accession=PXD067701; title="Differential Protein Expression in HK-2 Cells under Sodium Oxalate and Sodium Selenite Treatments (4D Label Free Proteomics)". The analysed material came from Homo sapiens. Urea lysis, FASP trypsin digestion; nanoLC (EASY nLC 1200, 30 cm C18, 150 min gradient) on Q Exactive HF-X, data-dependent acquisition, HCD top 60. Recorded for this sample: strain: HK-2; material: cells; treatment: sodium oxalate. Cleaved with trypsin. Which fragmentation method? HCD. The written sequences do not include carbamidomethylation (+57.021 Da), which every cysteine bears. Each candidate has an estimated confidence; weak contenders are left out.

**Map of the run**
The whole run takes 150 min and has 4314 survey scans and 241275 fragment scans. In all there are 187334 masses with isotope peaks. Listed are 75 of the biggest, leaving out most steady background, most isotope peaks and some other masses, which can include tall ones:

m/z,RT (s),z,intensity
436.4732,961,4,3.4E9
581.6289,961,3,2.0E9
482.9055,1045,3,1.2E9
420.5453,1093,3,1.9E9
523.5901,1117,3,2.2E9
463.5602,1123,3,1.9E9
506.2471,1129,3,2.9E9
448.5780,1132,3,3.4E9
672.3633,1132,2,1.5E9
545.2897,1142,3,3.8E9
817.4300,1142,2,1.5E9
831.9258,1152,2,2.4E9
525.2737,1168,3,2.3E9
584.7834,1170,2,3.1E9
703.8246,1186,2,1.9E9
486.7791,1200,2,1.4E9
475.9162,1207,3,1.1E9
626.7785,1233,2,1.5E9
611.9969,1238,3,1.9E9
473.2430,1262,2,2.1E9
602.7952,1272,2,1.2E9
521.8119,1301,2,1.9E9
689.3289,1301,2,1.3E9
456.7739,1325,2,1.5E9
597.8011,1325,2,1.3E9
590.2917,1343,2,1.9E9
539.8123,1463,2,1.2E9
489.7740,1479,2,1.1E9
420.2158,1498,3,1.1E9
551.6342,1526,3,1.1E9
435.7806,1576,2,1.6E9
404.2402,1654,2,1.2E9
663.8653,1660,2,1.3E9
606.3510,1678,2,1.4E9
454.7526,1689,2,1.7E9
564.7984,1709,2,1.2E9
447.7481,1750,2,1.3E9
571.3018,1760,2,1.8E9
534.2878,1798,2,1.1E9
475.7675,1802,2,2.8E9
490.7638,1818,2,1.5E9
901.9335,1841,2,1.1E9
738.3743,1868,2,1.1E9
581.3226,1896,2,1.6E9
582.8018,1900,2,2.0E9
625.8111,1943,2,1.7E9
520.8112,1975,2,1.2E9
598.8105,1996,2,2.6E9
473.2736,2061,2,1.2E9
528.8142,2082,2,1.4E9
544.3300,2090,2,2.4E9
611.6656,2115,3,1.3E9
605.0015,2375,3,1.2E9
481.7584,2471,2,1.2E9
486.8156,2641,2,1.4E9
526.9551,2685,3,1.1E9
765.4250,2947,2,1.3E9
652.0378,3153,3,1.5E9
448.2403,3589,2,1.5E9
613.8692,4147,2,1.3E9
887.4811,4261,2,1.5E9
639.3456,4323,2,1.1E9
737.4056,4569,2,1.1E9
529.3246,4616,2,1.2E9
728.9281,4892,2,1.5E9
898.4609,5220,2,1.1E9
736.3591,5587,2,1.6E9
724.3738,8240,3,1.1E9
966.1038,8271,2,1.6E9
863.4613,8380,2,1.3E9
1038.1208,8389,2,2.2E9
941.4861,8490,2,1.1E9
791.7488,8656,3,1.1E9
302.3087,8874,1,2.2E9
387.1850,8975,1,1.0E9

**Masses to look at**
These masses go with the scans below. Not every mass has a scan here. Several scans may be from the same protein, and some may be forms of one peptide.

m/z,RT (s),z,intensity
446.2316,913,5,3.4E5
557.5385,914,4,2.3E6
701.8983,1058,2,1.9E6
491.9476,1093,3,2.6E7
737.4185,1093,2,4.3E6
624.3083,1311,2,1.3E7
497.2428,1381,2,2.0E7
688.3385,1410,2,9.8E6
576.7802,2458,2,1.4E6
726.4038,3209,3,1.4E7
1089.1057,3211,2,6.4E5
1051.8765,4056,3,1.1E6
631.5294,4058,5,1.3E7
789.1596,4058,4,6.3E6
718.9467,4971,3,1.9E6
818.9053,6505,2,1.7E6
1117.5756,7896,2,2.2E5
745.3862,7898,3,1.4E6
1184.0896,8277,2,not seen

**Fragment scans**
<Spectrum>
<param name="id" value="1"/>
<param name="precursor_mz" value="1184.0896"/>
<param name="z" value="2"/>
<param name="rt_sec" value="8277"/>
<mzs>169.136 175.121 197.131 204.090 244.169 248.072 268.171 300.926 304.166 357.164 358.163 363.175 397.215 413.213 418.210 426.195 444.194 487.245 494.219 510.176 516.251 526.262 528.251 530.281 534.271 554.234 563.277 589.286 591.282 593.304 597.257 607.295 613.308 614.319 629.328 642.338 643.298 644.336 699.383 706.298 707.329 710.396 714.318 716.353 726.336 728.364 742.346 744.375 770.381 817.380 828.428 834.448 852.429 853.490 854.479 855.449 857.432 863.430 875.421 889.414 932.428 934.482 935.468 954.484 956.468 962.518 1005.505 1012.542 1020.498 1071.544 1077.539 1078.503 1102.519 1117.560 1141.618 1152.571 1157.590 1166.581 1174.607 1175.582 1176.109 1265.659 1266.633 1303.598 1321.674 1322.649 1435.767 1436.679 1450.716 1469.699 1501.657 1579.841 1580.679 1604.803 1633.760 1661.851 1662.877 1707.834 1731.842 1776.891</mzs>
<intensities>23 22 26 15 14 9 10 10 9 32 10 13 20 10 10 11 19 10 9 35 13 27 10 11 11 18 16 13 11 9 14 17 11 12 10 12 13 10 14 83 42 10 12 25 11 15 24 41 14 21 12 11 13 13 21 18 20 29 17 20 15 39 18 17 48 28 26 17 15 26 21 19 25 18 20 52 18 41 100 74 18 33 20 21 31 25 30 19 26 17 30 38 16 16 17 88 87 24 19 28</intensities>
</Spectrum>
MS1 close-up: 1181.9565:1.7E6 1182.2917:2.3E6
Peptide candidates:
1. PVCSFDPEGLIFAAGVNSEMVK (98%)
Protein: WD repeat-containing protein 82 (WDR82, Q6UXN9)
Interpreted peaks:
- 169.136: a2
- 197.131: b2
- 357.164: b3
- 444.194: b4
- 593.304: y5
- 706.298: b6
- 707.329: y6
- 863.430: y8
- 934.482: y9
- 1005.505: y10
- 1152.571: y11
- 1265.659: y12
- 1435.767: y14
- 1661.851: y16
- 1776.891: y17

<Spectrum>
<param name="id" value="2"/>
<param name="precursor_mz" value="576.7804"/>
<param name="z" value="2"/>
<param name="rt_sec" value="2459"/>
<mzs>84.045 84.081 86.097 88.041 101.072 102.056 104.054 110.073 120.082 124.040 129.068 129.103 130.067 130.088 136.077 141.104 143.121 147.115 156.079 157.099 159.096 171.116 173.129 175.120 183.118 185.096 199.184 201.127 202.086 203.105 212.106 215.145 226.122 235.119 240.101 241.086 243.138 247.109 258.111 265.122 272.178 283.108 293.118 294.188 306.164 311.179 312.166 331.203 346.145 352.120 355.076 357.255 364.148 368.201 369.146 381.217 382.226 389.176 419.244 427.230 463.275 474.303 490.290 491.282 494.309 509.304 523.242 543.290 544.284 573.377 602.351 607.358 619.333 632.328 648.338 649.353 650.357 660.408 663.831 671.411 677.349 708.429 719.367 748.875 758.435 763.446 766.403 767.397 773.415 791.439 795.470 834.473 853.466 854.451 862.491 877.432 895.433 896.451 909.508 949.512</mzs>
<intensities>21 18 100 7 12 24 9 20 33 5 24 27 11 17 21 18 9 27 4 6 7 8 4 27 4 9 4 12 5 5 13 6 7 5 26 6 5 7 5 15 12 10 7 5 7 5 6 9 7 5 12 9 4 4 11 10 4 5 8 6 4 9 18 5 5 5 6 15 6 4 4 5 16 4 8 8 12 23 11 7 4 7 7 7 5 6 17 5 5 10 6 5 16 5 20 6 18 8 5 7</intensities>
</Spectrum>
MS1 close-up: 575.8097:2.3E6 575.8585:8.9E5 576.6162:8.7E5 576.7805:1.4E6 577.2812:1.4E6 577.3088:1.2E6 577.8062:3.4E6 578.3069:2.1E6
Peptide candidates:
1. EQEFEALMR (99%)
Protein: Alpha-adducin (ADD1, P35611)
Interpreted peaks:
- 84.045: imm E-H2O
- 86.097: imm L/I
- 101.072: imm Q
- 102.056: a1
- 104.054: imm M
- 120.082: imm F
- 175.120: y1
- 240.101: b2-H2O
- 241.086: b2-NH3
- 258.111: b2
- 306.164: y2
- 369.146: b3-H2O
- 419.244: y3
- 490.290: y4
- 619.333: y5
- 766.403: y6
- 877.432: y7-H2O
- 895.433: y7

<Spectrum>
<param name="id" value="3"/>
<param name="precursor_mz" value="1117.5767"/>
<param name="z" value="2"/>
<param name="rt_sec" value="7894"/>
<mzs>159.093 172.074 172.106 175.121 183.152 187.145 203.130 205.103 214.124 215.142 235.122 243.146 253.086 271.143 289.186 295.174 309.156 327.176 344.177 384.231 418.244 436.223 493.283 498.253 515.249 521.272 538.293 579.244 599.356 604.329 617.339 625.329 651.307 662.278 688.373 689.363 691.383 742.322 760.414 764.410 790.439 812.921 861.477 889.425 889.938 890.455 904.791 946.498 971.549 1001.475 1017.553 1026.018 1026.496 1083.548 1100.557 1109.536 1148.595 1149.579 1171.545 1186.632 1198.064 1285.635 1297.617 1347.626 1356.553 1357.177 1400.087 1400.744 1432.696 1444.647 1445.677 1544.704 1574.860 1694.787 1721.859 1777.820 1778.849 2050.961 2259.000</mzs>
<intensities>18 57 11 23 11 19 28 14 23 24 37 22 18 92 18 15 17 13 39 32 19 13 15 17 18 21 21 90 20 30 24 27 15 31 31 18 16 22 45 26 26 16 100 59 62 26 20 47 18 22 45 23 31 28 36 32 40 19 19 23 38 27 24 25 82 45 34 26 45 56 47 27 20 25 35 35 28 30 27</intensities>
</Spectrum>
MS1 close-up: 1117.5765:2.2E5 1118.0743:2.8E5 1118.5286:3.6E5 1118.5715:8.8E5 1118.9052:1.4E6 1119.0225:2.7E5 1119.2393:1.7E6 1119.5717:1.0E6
Peptide candidates:
1. TLELPHVFVNCVECFTLR (90%)
Protein: Origin recognition complex subunit 5 (ORC5, O43913)
Interpreted peaks:
- 175.121: y1
- 187.145: a2
- 215.142: b2
- 344.177: b3
- 691.383: b6
- 790.439: b7
- 889.425: y14 2+
- 1001.475: y16-H2O 2+
- 1297.617: y10
- 1444.647: y11
- 1777.820: y14

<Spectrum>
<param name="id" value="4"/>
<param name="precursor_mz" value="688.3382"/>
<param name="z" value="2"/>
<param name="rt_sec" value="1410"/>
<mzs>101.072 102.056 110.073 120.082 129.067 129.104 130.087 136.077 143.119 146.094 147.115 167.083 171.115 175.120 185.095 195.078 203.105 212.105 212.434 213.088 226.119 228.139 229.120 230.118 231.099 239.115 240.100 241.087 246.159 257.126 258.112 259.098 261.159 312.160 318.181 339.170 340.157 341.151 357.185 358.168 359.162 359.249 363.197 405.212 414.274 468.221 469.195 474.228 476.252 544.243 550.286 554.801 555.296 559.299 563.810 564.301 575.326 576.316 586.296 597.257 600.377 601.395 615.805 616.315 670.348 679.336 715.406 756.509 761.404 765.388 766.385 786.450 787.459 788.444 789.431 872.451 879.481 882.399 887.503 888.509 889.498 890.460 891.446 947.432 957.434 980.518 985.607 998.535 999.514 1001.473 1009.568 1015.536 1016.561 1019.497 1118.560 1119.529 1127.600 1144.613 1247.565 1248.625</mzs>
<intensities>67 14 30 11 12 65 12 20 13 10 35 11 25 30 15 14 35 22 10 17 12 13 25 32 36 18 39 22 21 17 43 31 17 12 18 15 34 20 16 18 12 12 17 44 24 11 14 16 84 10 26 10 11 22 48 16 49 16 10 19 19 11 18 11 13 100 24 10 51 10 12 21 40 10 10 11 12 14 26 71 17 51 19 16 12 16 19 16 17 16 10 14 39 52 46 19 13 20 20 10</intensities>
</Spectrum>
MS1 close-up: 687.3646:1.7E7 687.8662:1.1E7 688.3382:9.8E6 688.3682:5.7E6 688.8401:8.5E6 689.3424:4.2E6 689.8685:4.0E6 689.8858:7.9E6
Peptide candidates:
1. QEVEEWVASGNK (99%)
Protein: Bifunctional methylenetetrahydrofolate dehydrogenase/cyclohydrolase, mitochondrial (MTHFD2, P13995)
Interpreted peaks:
- 101.072: a1
- 102.056: imm E
- 129.104: y1-H2O
- 130.087: y1-NH3
- 147.115: y1
- 230.118: a2
- 240.100: b2-H2O
- 241.087: b2-NH3
- 258.112: b2
- 261.159: y2
- 318.181: y3
- 339.170: b3-H2O
- 340.157: b3-NH3
- 357.185: b3
- 358.168: int. EVE
- 405.212: y4
- 468.221: b4-H2O
- 469.195: b4-NH3
- 476.252: y5
- 544.243: int. VEEW
- 575.326: y6
- 597.257: b5-H2O
- 679.336: precursor-H2O 2+
- 761.404: y7
- 882.399: b7-H2O
- 890.460: y8
- 1001.473: y9-H2O
- 1019.497: y9
- 1118.560: y10

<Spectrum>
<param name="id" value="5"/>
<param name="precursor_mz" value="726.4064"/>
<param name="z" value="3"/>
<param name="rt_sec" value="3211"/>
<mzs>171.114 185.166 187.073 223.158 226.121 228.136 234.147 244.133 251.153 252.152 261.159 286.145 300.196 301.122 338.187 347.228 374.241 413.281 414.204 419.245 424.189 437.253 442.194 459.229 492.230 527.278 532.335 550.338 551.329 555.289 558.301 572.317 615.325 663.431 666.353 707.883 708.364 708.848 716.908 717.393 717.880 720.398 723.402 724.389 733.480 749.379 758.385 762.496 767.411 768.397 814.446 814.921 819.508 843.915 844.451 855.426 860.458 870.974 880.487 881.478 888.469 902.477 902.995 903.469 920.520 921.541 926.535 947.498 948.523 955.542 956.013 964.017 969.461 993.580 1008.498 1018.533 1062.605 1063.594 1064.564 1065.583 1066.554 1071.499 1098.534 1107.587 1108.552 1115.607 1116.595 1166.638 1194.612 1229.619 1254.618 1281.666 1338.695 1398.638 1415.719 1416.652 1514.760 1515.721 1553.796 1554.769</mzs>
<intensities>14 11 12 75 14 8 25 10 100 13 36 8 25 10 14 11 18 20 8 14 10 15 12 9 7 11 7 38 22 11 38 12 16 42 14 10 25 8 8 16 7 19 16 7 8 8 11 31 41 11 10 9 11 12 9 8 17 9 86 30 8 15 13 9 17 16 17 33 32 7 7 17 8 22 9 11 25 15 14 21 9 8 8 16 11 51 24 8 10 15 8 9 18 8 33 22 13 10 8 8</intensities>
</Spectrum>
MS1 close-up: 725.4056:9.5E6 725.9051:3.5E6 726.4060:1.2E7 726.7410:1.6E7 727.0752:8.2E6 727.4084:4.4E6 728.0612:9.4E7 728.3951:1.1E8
Peptide candidates:
1. HLSVILVGENPASHSYVLNK (99%)
Protein: Bifunctional methylenetetrahydrofolate dehydrogenase/cyclohydrolase, mitochondrial (MTHFD2, P13995)
Interpreted peaks:
- 187.073: int. GE
- 223.158: a2
- 228.136: int. LN
- 244.133: y2-NH3
- 251.153: b2
- 261.159: y2
- 300.196: int. LSV
- 338.187: b3
- 374.241: y3
- 413.281: int. LSVI
- 419.245: b4-H2O
- 437.253: b4
- 532.335: b5-H2O
- 550.338: b5
- 558.301: y10 2+
- 615.325: y11 2+
- 663.431: b6
- 708.364: y13 2+
- 720.398: precursor-H2O 3+
- 723.402: y6
- 749.379: y14-NH3 2+
- 762.496: b7
- 814.446: y15 2+
- 819.508: b8
- 860.458: y7
- 870.974: y16 2+
- 902.477: b17 2+
- 920.520: y17 2+
- 947.498: y8
- 964.017: y18 2+
- 1018.533: y9
- 1062.605: b10
- 1115.607: y10
- 1229.619: y11
- 1398.638: y13-NH3
- 1415.719: y13
- 1514.760: y14

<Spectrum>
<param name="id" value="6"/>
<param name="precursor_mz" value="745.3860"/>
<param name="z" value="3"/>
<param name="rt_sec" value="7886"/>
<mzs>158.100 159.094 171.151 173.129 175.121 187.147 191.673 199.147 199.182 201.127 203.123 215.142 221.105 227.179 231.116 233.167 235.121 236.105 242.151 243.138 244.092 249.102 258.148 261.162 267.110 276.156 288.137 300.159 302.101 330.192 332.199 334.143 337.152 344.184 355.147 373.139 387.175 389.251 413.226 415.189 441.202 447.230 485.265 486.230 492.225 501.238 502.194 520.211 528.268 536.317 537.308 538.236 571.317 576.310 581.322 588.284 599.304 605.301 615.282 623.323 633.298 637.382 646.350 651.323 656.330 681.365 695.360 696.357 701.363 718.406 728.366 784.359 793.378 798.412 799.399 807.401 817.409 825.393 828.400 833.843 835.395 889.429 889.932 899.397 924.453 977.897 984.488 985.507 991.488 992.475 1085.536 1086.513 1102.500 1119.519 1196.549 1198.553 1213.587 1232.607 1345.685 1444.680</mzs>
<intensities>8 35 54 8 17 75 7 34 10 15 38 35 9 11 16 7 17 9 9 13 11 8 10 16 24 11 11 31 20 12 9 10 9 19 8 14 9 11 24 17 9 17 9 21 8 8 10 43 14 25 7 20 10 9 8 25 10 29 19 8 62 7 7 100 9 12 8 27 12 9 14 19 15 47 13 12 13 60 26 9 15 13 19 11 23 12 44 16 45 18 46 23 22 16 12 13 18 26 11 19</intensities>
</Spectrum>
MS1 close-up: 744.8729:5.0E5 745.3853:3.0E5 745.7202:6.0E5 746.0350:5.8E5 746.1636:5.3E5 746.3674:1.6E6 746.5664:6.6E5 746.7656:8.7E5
The same neutral mass as scan 3, in a different charge state and at about the same time. Recurring here: scan 3's b2, b3, y1 and y14 2+.
Peptide candidates:
1. TLELPHVFVNCVECFTLR (99%)
Protein: Origin recognition complex subunit 5 (ORC5, O43913)
Interpreted peaks:
- 175.121: y1
- 187.147: a2
- 215.142: b2
- 344.184: b3
- 389.251: y3
- 536.317: y4
- 696.357: y5
- 807.401: y6-H2O
- 825.393: y6
- 889.429: y14 2+
- 889.932: y14 2+ iso1
- 924.453: y7
- 1198.553: y9
- 1444.680: y11

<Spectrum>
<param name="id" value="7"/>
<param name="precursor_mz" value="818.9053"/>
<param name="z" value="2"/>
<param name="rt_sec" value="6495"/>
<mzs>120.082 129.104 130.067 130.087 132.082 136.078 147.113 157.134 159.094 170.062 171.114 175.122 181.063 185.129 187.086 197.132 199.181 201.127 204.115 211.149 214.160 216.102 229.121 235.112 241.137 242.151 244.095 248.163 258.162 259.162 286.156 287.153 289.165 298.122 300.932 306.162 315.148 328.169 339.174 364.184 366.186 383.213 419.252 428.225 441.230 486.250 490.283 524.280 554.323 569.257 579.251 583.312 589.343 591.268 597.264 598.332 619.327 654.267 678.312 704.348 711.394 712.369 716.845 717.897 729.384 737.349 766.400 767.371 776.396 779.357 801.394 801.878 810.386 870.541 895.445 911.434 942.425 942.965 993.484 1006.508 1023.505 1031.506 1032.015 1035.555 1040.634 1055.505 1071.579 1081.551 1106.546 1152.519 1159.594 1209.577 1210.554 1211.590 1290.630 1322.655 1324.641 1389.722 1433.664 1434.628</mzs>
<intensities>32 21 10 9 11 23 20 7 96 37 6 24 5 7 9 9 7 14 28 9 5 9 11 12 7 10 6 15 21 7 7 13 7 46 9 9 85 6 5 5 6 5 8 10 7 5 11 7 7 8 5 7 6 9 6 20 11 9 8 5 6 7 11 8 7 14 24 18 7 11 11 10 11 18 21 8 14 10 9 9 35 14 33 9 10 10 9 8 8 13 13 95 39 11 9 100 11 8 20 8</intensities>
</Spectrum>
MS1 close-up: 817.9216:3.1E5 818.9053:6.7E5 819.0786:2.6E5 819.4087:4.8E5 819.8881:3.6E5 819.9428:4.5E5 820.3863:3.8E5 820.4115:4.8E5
Against scan 2, the neutral mass is about 484.25 Da heavier. The peaks in common include that scan's y1, y2, y3, y4, y5, y6 and y7.
Peptide candidates:
1. WQIGEQEFEALMR (99%)
Protein: Alpha-adducin (ADD1, P35611)
Interpreted peaks:
- 120.082: imm F
- 157.134: int. AL-CO
- 159.094: imm W
- 171.114: int. IG
- 175.122: y1
- 185.129: int. AL
- 242.151: int. QI
- 287.153: a2
- 298.122: b2-NH3
- 306.162: y2
- 315.148: b2
- 419.252: y3
- 428.225: b3
- 490.283: y4
- 597.264: b5-NH3
- 619.327: y5
- 716.845: y12-H2O 2+
- 766.400: y6
- 810.386: precursor-NH3 2+
- 895.445: y7
- 1023.505: y8
- 1152.519: y9
- 1209.577: y10
- 1322.655: y11
- 1433.664: y12-NH3

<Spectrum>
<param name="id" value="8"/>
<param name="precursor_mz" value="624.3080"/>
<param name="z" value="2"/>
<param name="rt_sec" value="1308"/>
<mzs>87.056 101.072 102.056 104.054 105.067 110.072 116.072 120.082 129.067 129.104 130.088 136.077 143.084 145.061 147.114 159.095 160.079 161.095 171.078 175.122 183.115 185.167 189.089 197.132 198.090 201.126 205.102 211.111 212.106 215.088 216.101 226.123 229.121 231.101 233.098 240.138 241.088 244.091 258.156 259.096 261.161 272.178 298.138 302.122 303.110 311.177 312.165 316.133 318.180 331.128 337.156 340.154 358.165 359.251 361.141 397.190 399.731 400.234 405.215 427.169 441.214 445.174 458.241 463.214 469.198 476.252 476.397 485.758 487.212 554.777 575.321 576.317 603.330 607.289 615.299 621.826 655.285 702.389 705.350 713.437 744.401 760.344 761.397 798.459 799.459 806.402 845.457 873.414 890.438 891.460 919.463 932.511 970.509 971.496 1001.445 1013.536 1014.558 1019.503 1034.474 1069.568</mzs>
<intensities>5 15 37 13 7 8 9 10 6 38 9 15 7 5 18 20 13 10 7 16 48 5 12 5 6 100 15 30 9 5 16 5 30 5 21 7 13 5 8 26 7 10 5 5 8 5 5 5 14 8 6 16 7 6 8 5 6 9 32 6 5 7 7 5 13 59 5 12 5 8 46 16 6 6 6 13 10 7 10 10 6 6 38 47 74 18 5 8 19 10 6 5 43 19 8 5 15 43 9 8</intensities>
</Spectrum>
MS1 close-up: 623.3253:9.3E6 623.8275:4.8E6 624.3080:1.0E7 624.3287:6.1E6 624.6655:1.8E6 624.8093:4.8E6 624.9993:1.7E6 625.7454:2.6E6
Relative to scan 4, the neutral mass is about 128.06 Da lighter. Recurring here: that scan's y1, y2, y3, y4, y5, y6, y7 and y9. Shifted by that mass: scan 4's b3 to 229.121 (b2 here).
Peptide candidates:
1. EVEEWVASGNK (99%)
Protein: Bifunctional methylenetetrahydrofolate dehydrogenase/cyclohydrolase, mitochondrial (MTHFD2, P13995)
Interpreted peaks:
- 87.056: imm N
- 102.056: a1
- 129.104: y1-H2O
- 130.088: y1-NH3
- 147.114: y1
- 159.095: imm W
- 198.090: int. ASG-H2O
- 201.126: a2
- 211.111: b2-H2O
- 216.101: int. ASG
- 229.121: b2
- 261.161: y2
- 318.180: y3
- 340.154: b3-H2O
- 358.165: b3
- 405.215: y4
- 427.169: int. EEW-H2O
- 445.174: int. EEW
- 458.241: y5-H2O
- 469.198: b4-H2O
- 476.252: y5
- 487.212: b4
- 575.321: y6
- 615.299: precursor-H2O 2+
- 655.285: b5-H2O
- 761.397: y7
- 873.414: y8-NH3
- 890.438: y8
- 1019.503: y9

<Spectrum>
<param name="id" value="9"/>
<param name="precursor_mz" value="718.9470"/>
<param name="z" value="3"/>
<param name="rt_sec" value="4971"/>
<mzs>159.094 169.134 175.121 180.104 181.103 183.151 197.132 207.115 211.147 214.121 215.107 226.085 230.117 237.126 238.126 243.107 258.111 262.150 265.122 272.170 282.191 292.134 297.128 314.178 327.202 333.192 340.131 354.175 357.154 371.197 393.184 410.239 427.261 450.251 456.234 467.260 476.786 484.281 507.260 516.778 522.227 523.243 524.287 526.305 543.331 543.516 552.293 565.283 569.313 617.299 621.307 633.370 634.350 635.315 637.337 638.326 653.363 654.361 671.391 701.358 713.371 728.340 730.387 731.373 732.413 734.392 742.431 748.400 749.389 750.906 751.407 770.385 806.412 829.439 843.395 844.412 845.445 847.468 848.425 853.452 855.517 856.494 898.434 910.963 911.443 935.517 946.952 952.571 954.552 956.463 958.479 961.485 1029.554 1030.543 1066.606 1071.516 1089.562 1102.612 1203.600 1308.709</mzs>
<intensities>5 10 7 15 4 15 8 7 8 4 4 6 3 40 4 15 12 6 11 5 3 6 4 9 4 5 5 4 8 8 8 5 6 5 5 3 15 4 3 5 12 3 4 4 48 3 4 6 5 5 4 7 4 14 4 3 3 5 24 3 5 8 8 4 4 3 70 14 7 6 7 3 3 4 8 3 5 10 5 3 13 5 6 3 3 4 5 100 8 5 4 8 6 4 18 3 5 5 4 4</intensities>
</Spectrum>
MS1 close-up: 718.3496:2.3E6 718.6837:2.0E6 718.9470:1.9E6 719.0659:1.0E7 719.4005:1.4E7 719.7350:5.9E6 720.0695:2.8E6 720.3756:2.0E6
Peptide candidates: no peptide assigned

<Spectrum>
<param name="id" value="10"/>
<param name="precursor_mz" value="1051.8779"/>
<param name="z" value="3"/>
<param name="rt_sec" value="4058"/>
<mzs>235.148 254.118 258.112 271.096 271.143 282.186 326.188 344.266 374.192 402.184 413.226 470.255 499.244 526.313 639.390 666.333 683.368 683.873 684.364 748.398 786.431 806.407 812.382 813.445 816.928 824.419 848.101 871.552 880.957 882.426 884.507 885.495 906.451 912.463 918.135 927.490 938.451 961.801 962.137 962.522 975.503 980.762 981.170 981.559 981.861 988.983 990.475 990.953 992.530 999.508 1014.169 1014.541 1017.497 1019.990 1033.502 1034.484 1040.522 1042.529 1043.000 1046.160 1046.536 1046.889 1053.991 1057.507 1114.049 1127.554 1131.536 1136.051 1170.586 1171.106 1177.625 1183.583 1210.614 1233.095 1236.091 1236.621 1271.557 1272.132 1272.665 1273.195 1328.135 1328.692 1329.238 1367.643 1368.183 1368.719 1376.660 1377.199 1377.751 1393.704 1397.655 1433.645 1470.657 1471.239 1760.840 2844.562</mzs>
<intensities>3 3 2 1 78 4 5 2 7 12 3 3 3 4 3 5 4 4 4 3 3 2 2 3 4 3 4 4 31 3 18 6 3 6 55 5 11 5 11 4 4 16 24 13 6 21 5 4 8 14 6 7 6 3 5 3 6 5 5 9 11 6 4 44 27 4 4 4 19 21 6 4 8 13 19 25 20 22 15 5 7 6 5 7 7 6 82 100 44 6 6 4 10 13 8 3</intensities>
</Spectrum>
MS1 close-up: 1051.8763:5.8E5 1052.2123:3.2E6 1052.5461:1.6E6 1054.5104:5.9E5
Peptide candidates:
1. NVGMPIAMLLHTDGAHERPGGDATVTISHR (99%)
Protein: Bifunctional methylenetetrahydrofolate dehydrogenase/cyclohydrolase, mitochondrial (MTHFD2, P13995)
Interpreted peaks:
- 254.118: b3-NH3
- 271.143: b3
- 402.184: b4
- 413.226: int. MPIA
- 639.390: int. PIAMLL
- 666.333: b7-NH3
- 683.368: b7
- 683.873: y13 2+
- 748.398: y14 2+
- 813.445: y7
- 816.928: y15 2+
- 880.957: y17 2+
- 884.507: y8
- 927.490: b9
- 938.451: y18 2+
- 988.983: y19 2+
- 999.508: y9
- 1040.522: b20-H2O 2+
- 1057.507: y20 2+
- 1114.049: y21 2+
- 1170.586: y22 2+
- 1177.625: b11
- 1210.614: y12
- 1236.091: y23 2+
- 1368.183: y26-NH3 2+
- 1376.660: b13-NH3
- 1393.704: b13

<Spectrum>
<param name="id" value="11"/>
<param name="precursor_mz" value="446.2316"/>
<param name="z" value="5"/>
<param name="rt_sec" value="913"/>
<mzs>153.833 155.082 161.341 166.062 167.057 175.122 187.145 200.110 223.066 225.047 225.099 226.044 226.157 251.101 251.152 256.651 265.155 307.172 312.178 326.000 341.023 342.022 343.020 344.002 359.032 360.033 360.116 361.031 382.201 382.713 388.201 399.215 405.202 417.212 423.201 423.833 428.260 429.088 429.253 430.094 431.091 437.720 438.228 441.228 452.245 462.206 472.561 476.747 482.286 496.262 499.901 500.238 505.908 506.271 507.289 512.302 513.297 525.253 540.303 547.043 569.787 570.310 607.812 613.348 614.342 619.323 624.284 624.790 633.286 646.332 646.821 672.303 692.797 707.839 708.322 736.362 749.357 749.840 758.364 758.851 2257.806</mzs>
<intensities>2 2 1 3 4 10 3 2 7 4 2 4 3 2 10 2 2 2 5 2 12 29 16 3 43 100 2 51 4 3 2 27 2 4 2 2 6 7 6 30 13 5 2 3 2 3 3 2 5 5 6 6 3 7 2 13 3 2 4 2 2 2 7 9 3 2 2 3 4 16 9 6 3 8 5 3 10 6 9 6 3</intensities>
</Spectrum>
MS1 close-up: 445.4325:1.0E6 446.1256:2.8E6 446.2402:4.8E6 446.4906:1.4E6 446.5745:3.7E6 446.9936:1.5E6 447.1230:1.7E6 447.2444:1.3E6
Peptide candidates:
1. LHTDGAHERPGGDATVTISHR (90%)
Protein: Bifunctional methylenetetrahydrofolate dehydrogenase/cyclohydrolase, mitochondrial (MTHFD2, P13995)
Interpreted peaks:
- 175.122: y1
- 200.110: y3 2+
- 251.152: b2
- 256.651: y4 2+
- 307.172: y5 2+
- 312.178: y2
- 399.215: y3
- 500.238: b9-H2O 2+
- 505.908: b15 3+
- 512.302: y4
- 613.348: y5
- 672.303: b13 2+
- 707.839: b14 2+
- 749.357: b15-H2O 2+
- 749.840: b15-NH3 2+
- 758.364: b15 2+

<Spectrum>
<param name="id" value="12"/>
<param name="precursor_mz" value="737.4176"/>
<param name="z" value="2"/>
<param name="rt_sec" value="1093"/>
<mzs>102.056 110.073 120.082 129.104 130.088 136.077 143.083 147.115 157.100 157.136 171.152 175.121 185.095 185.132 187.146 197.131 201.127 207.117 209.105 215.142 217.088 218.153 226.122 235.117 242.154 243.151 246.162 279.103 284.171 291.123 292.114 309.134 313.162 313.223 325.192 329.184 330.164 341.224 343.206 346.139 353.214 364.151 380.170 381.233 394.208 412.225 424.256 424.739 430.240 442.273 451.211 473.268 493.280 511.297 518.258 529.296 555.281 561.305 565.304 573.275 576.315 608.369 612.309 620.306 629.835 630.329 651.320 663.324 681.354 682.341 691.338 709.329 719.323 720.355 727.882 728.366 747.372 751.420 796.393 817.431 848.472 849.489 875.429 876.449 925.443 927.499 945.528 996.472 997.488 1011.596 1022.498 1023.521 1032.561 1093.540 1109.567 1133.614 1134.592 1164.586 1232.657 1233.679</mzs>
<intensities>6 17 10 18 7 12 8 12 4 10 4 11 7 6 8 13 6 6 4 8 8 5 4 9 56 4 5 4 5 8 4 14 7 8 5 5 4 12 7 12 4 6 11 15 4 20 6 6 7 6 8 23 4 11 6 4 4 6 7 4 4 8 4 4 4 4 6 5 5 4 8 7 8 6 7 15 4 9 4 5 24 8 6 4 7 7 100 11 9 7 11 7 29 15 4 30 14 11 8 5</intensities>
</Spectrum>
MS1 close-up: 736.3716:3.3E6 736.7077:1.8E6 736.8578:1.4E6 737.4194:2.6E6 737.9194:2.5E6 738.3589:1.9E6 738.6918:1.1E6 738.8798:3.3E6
Peptide candidates:
1. AAVVTSPPPTTAPHK (99%)
Protein: Alpha-adducin (ADD1, P35611)
Interpreted peaks:
- 110.073: imm H
- 129.104: y1-H2O
- 130.088: y1-NH3
- 143.083: b2
- 147.115: y1
- 242.154: b3
- 284.171: y2
- 341.224: b4
- 381.233: y3
- 424.256: b5-H2O
- 424.739: y8 2+
- 442.273: b5
- 473.268: y9 2+
- 511.297: b6-H2O
- 529.296: b6
- 565.304: int. PPPTTA
- 751.420: y7
- 848.472: y8
- 945.528: y9
- 1032.561: y10
- 1133.614: y11

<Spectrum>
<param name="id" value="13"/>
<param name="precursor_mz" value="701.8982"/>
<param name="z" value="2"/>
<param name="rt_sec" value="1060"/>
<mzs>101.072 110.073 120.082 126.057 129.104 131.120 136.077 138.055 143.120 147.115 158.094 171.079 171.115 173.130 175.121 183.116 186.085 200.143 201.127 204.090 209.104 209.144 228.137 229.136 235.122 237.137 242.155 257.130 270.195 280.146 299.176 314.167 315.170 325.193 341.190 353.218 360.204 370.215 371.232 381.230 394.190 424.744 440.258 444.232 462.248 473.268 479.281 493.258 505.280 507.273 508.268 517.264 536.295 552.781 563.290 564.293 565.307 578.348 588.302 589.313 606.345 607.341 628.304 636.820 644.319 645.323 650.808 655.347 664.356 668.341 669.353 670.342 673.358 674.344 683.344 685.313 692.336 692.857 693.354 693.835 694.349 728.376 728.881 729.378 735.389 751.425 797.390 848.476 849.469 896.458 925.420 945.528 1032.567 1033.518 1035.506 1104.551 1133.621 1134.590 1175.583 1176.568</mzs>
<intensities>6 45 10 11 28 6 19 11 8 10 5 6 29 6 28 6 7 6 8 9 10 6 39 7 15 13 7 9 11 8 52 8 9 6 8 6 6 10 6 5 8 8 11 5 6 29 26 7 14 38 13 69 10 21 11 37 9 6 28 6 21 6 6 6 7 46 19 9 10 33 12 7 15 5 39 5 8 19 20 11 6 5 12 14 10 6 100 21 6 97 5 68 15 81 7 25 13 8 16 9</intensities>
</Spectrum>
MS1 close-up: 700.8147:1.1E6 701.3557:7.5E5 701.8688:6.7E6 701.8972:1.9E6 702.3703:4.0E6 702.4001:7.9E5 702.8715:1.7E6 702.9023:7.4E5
Relative to scan 12, the neutral mass is about 71.04 Da lighter. Shared peaks include scan 12's y3, y7, y8, y8 2+, y9, y9 2+, y10 and y11. Moved by the same mass: that scan's b3 to 171.115 (b2 here), b5 to 371.232 (b4 here).
Peptide candidates:
1. AVVTSPPPTTAPHK (99%)
Protein: Alpha-adducin (ADD1, P35611)
Interpreted peaks:
- 110.073: imm H
- 129.104: y1-H2O
- 143.120: a2
- 147.115: y1
- 171.115: b2
- 371.232: b4
- 381.230: y3
- 424.744: y8 2+
- 440.258: b5-H2O
- 473.268: y9 2+
- 508.268: y10-NH3 2+
- 536.295: y5-NH3
- 751.425: y7
- 848.476: y8
- 945.528: y9
- 1032.567: y10
- 1133.621: y11

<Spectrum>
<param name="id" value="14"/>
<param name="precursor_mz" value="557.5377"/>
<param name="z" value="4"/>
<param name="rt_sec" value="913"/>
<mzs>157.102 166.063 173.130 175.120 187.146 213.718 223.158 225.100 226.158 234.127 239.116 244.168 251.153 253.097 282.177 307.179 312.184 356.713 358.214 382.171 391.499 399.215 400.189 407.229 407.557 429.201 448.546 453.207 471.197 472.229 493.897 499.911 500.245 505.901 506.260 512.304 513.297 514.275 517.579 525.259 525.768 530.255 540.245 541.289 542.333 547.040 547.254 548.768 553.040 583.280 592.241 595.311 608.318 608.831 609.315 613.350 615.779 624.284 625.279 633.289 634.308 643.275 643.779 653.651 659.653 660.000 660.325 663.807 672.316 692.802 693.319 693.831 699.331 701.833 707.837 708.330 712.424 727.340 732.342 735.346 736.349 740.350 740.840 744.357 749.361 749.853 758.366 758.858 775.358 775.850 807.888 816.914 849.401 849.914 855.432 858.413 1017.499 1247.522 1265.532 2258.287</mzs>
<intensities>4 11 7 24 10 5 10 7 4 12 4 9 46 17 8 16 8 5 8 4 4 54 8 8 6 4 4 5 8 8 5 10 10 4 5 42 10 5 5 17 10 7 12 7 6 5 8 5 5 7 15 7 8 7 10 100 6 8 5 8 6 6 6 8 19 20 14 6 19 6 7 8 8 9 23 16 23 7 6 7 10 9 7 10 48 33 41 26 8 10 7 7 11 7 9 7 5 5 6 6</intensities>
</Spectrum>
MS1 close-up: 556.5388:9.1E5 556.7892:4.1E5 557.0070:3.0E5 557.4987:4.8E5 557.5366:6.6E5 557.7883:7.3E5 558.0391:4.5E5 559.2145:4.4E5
The same neutral mass as scan 11, at another charge and at about the same time. Shared peaks include scan 11's b15 2+, b15 3+, y1, y2, y3, y4, y5 and y5 2+.
Peptide candidates:
1. LHTDGAHERPGGDATVTISHR (99%)
Protein: Bifunctional methylenetetrahydrofolate dehydrogenase/cyclohydrolase, mitochondrial (MTHFD2, P13995)
Interpreted peaks:
- 175.120: y1
- 223.158: a2
- 225.100: int. SH
- 239.116: int. HT
- 251.153: b2
- 307.179: y5 2+
- 312.184: y2
- 356.713: y6 2+
- 399.215: y3
- 407.229: y7 2+
- 448.546: b13 3+
- 472.229: b14 3+
- 500.245: b9-H2O 2+
- 505.901: b15 3+
- 512.304: y4
- 548.768: b10-H2O 2+
- 553.040: precursor-H2O 4+
- 613.350: y5
- 659.653: y19 3+
- 663.807: b13-NH3 2+
- 672.316: b13 2+
- 699.331: b14-NH3 2+
- 707.837: b14 2+
- 712.424: y6
- 732.342: b7
- 749.361: b15-H2O 2+
- 749.853: b15-NH3 2+
- 758.366: b15 2+
- 807.888: b16 2+
- 816.914: y15 2+
- 849.401: b17-H2O 2+
- 849.914: b17-NH3 2+
- 858.413: b17 2+
- 1017.499: b9

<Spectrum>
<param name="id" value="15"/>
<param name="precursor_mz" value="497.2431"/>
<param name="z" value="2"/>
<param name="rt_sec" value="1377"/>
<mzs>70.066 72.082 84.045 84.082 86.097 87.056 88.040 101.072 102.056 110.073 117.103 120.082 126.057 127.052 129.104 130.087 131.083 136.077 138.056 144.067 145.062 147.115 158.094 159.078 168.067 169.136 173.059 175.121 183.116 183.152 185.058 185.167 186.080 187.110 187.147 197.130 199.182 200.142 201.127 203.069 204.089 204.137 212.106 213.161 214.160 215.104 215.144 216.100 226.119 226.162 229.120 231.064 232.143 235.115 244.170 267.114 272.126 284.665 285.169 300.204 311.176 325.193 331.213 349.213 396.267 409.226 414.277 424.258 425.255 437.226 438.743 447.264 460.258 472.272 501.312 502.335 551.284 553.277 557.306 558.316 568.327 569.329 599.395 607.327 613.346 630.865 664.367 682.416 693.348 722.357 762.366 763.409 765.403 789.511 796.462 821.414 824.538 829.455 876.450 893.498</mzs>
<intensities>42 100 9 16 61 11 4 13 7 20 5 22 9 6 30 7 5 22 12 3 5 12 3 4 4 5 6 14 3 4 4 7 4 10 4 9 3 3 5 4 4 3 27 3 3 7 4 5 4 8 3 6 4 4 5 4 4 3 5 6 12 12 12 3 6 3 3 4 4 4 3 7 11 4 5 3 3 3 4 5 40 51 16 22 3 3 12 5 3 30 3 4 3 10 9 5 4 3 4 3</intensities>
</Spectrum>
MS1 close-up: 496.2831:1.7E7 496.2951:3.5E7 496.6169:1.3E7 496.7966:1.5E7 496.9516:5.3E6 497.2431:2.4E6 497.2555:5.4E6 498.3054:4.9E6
Peptide candidates:
1. GDVDFEGVR (85%)
Protein: Bifunctional methylenetetrahydrofolate dehydrogenase/cyclohydrolase, mitochondrial (MTHFD2, P13995)
Interpreted peaks:
- 72.082: imm V
- 84.045: imm E-H2O
- 88.040: imm D
- 102.056: imm E
- 120.082: imm F
- 145.062: a2
- 158.094: y1-NH3
- 173.059: b2
- 175.121: y1
- 272.126: b3
- 331.213: y3
- 460.258: y4
- 607.327: y5
- 722.357: y6

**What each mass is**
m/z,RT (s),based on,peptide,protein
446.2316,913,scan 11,LHTDGAHERPGGDATVTISHR,MTHFD2
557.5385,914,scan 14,LHTDGAHERPGGDATVTISHR,MTHFD2
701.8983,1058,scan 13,AVVTSPPPTTAPHK,ADD1
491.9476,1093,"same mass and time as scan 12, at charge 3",AAVVTSPPPTTAPHK,ADD1
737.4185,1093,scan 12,AAVVTSPPPTTAPHK,ADD1
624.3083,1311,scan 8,EVEEWVASGNK,MTHFD2
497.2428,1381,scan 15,GDVDFEGVR,MTHFD2
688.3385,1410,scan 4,QEVEEWVASGNK,MTHFD2
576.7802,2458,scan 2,EQEFEALMR,ADD1
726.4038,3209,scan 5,HLSVILVGENPASHSYVLNK,MTHFD2
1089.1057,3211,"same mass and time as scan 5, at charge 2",HLSVILVGENPASHSYVLNK,MTHFD2
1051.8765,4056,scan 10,NVGMPIAMLLHTDGAHERPGGDATVTISHR,MTHFD2
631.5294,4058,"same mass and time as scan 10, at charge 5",NVGMPIAMLLHTDGAHERPGGDATVTISHR,MTHFD2
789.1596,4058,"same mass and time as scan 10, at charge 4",NVGMPIAMLLHTDGAHERPGGDATVTISHR,MTHFD2
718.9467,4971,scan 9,unknown,-
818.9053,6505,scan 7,WQIGEQEFEALMR,ADD1
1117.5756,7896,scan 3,TLELPHVFVNCVECFTLR,ORC5
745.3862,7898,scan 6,TLELPHVFVNCVECFTLR,ORC5
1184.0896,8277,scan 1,PVCSFDPEGLIFAAGVNSEMVK,WDR82

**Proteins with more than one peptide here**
- Scans 2, 7, 12 and 13: 4 peptides of Alpha-adducin (ADD1, P35611). These scans cover residues 7-21 and 370-382 of its 737 residues.
- Scans 4, 5, 8, 10, 11, 14 and 15: 6 peptides of Bifunctional methylenetetrahydrofolate dehydrogenase/cyclohydrolase, mitochondrial (MTHFD2, P13995). These scans cover residues 55-66, 69-88, 204-233 and 291-299 of its 350 residues.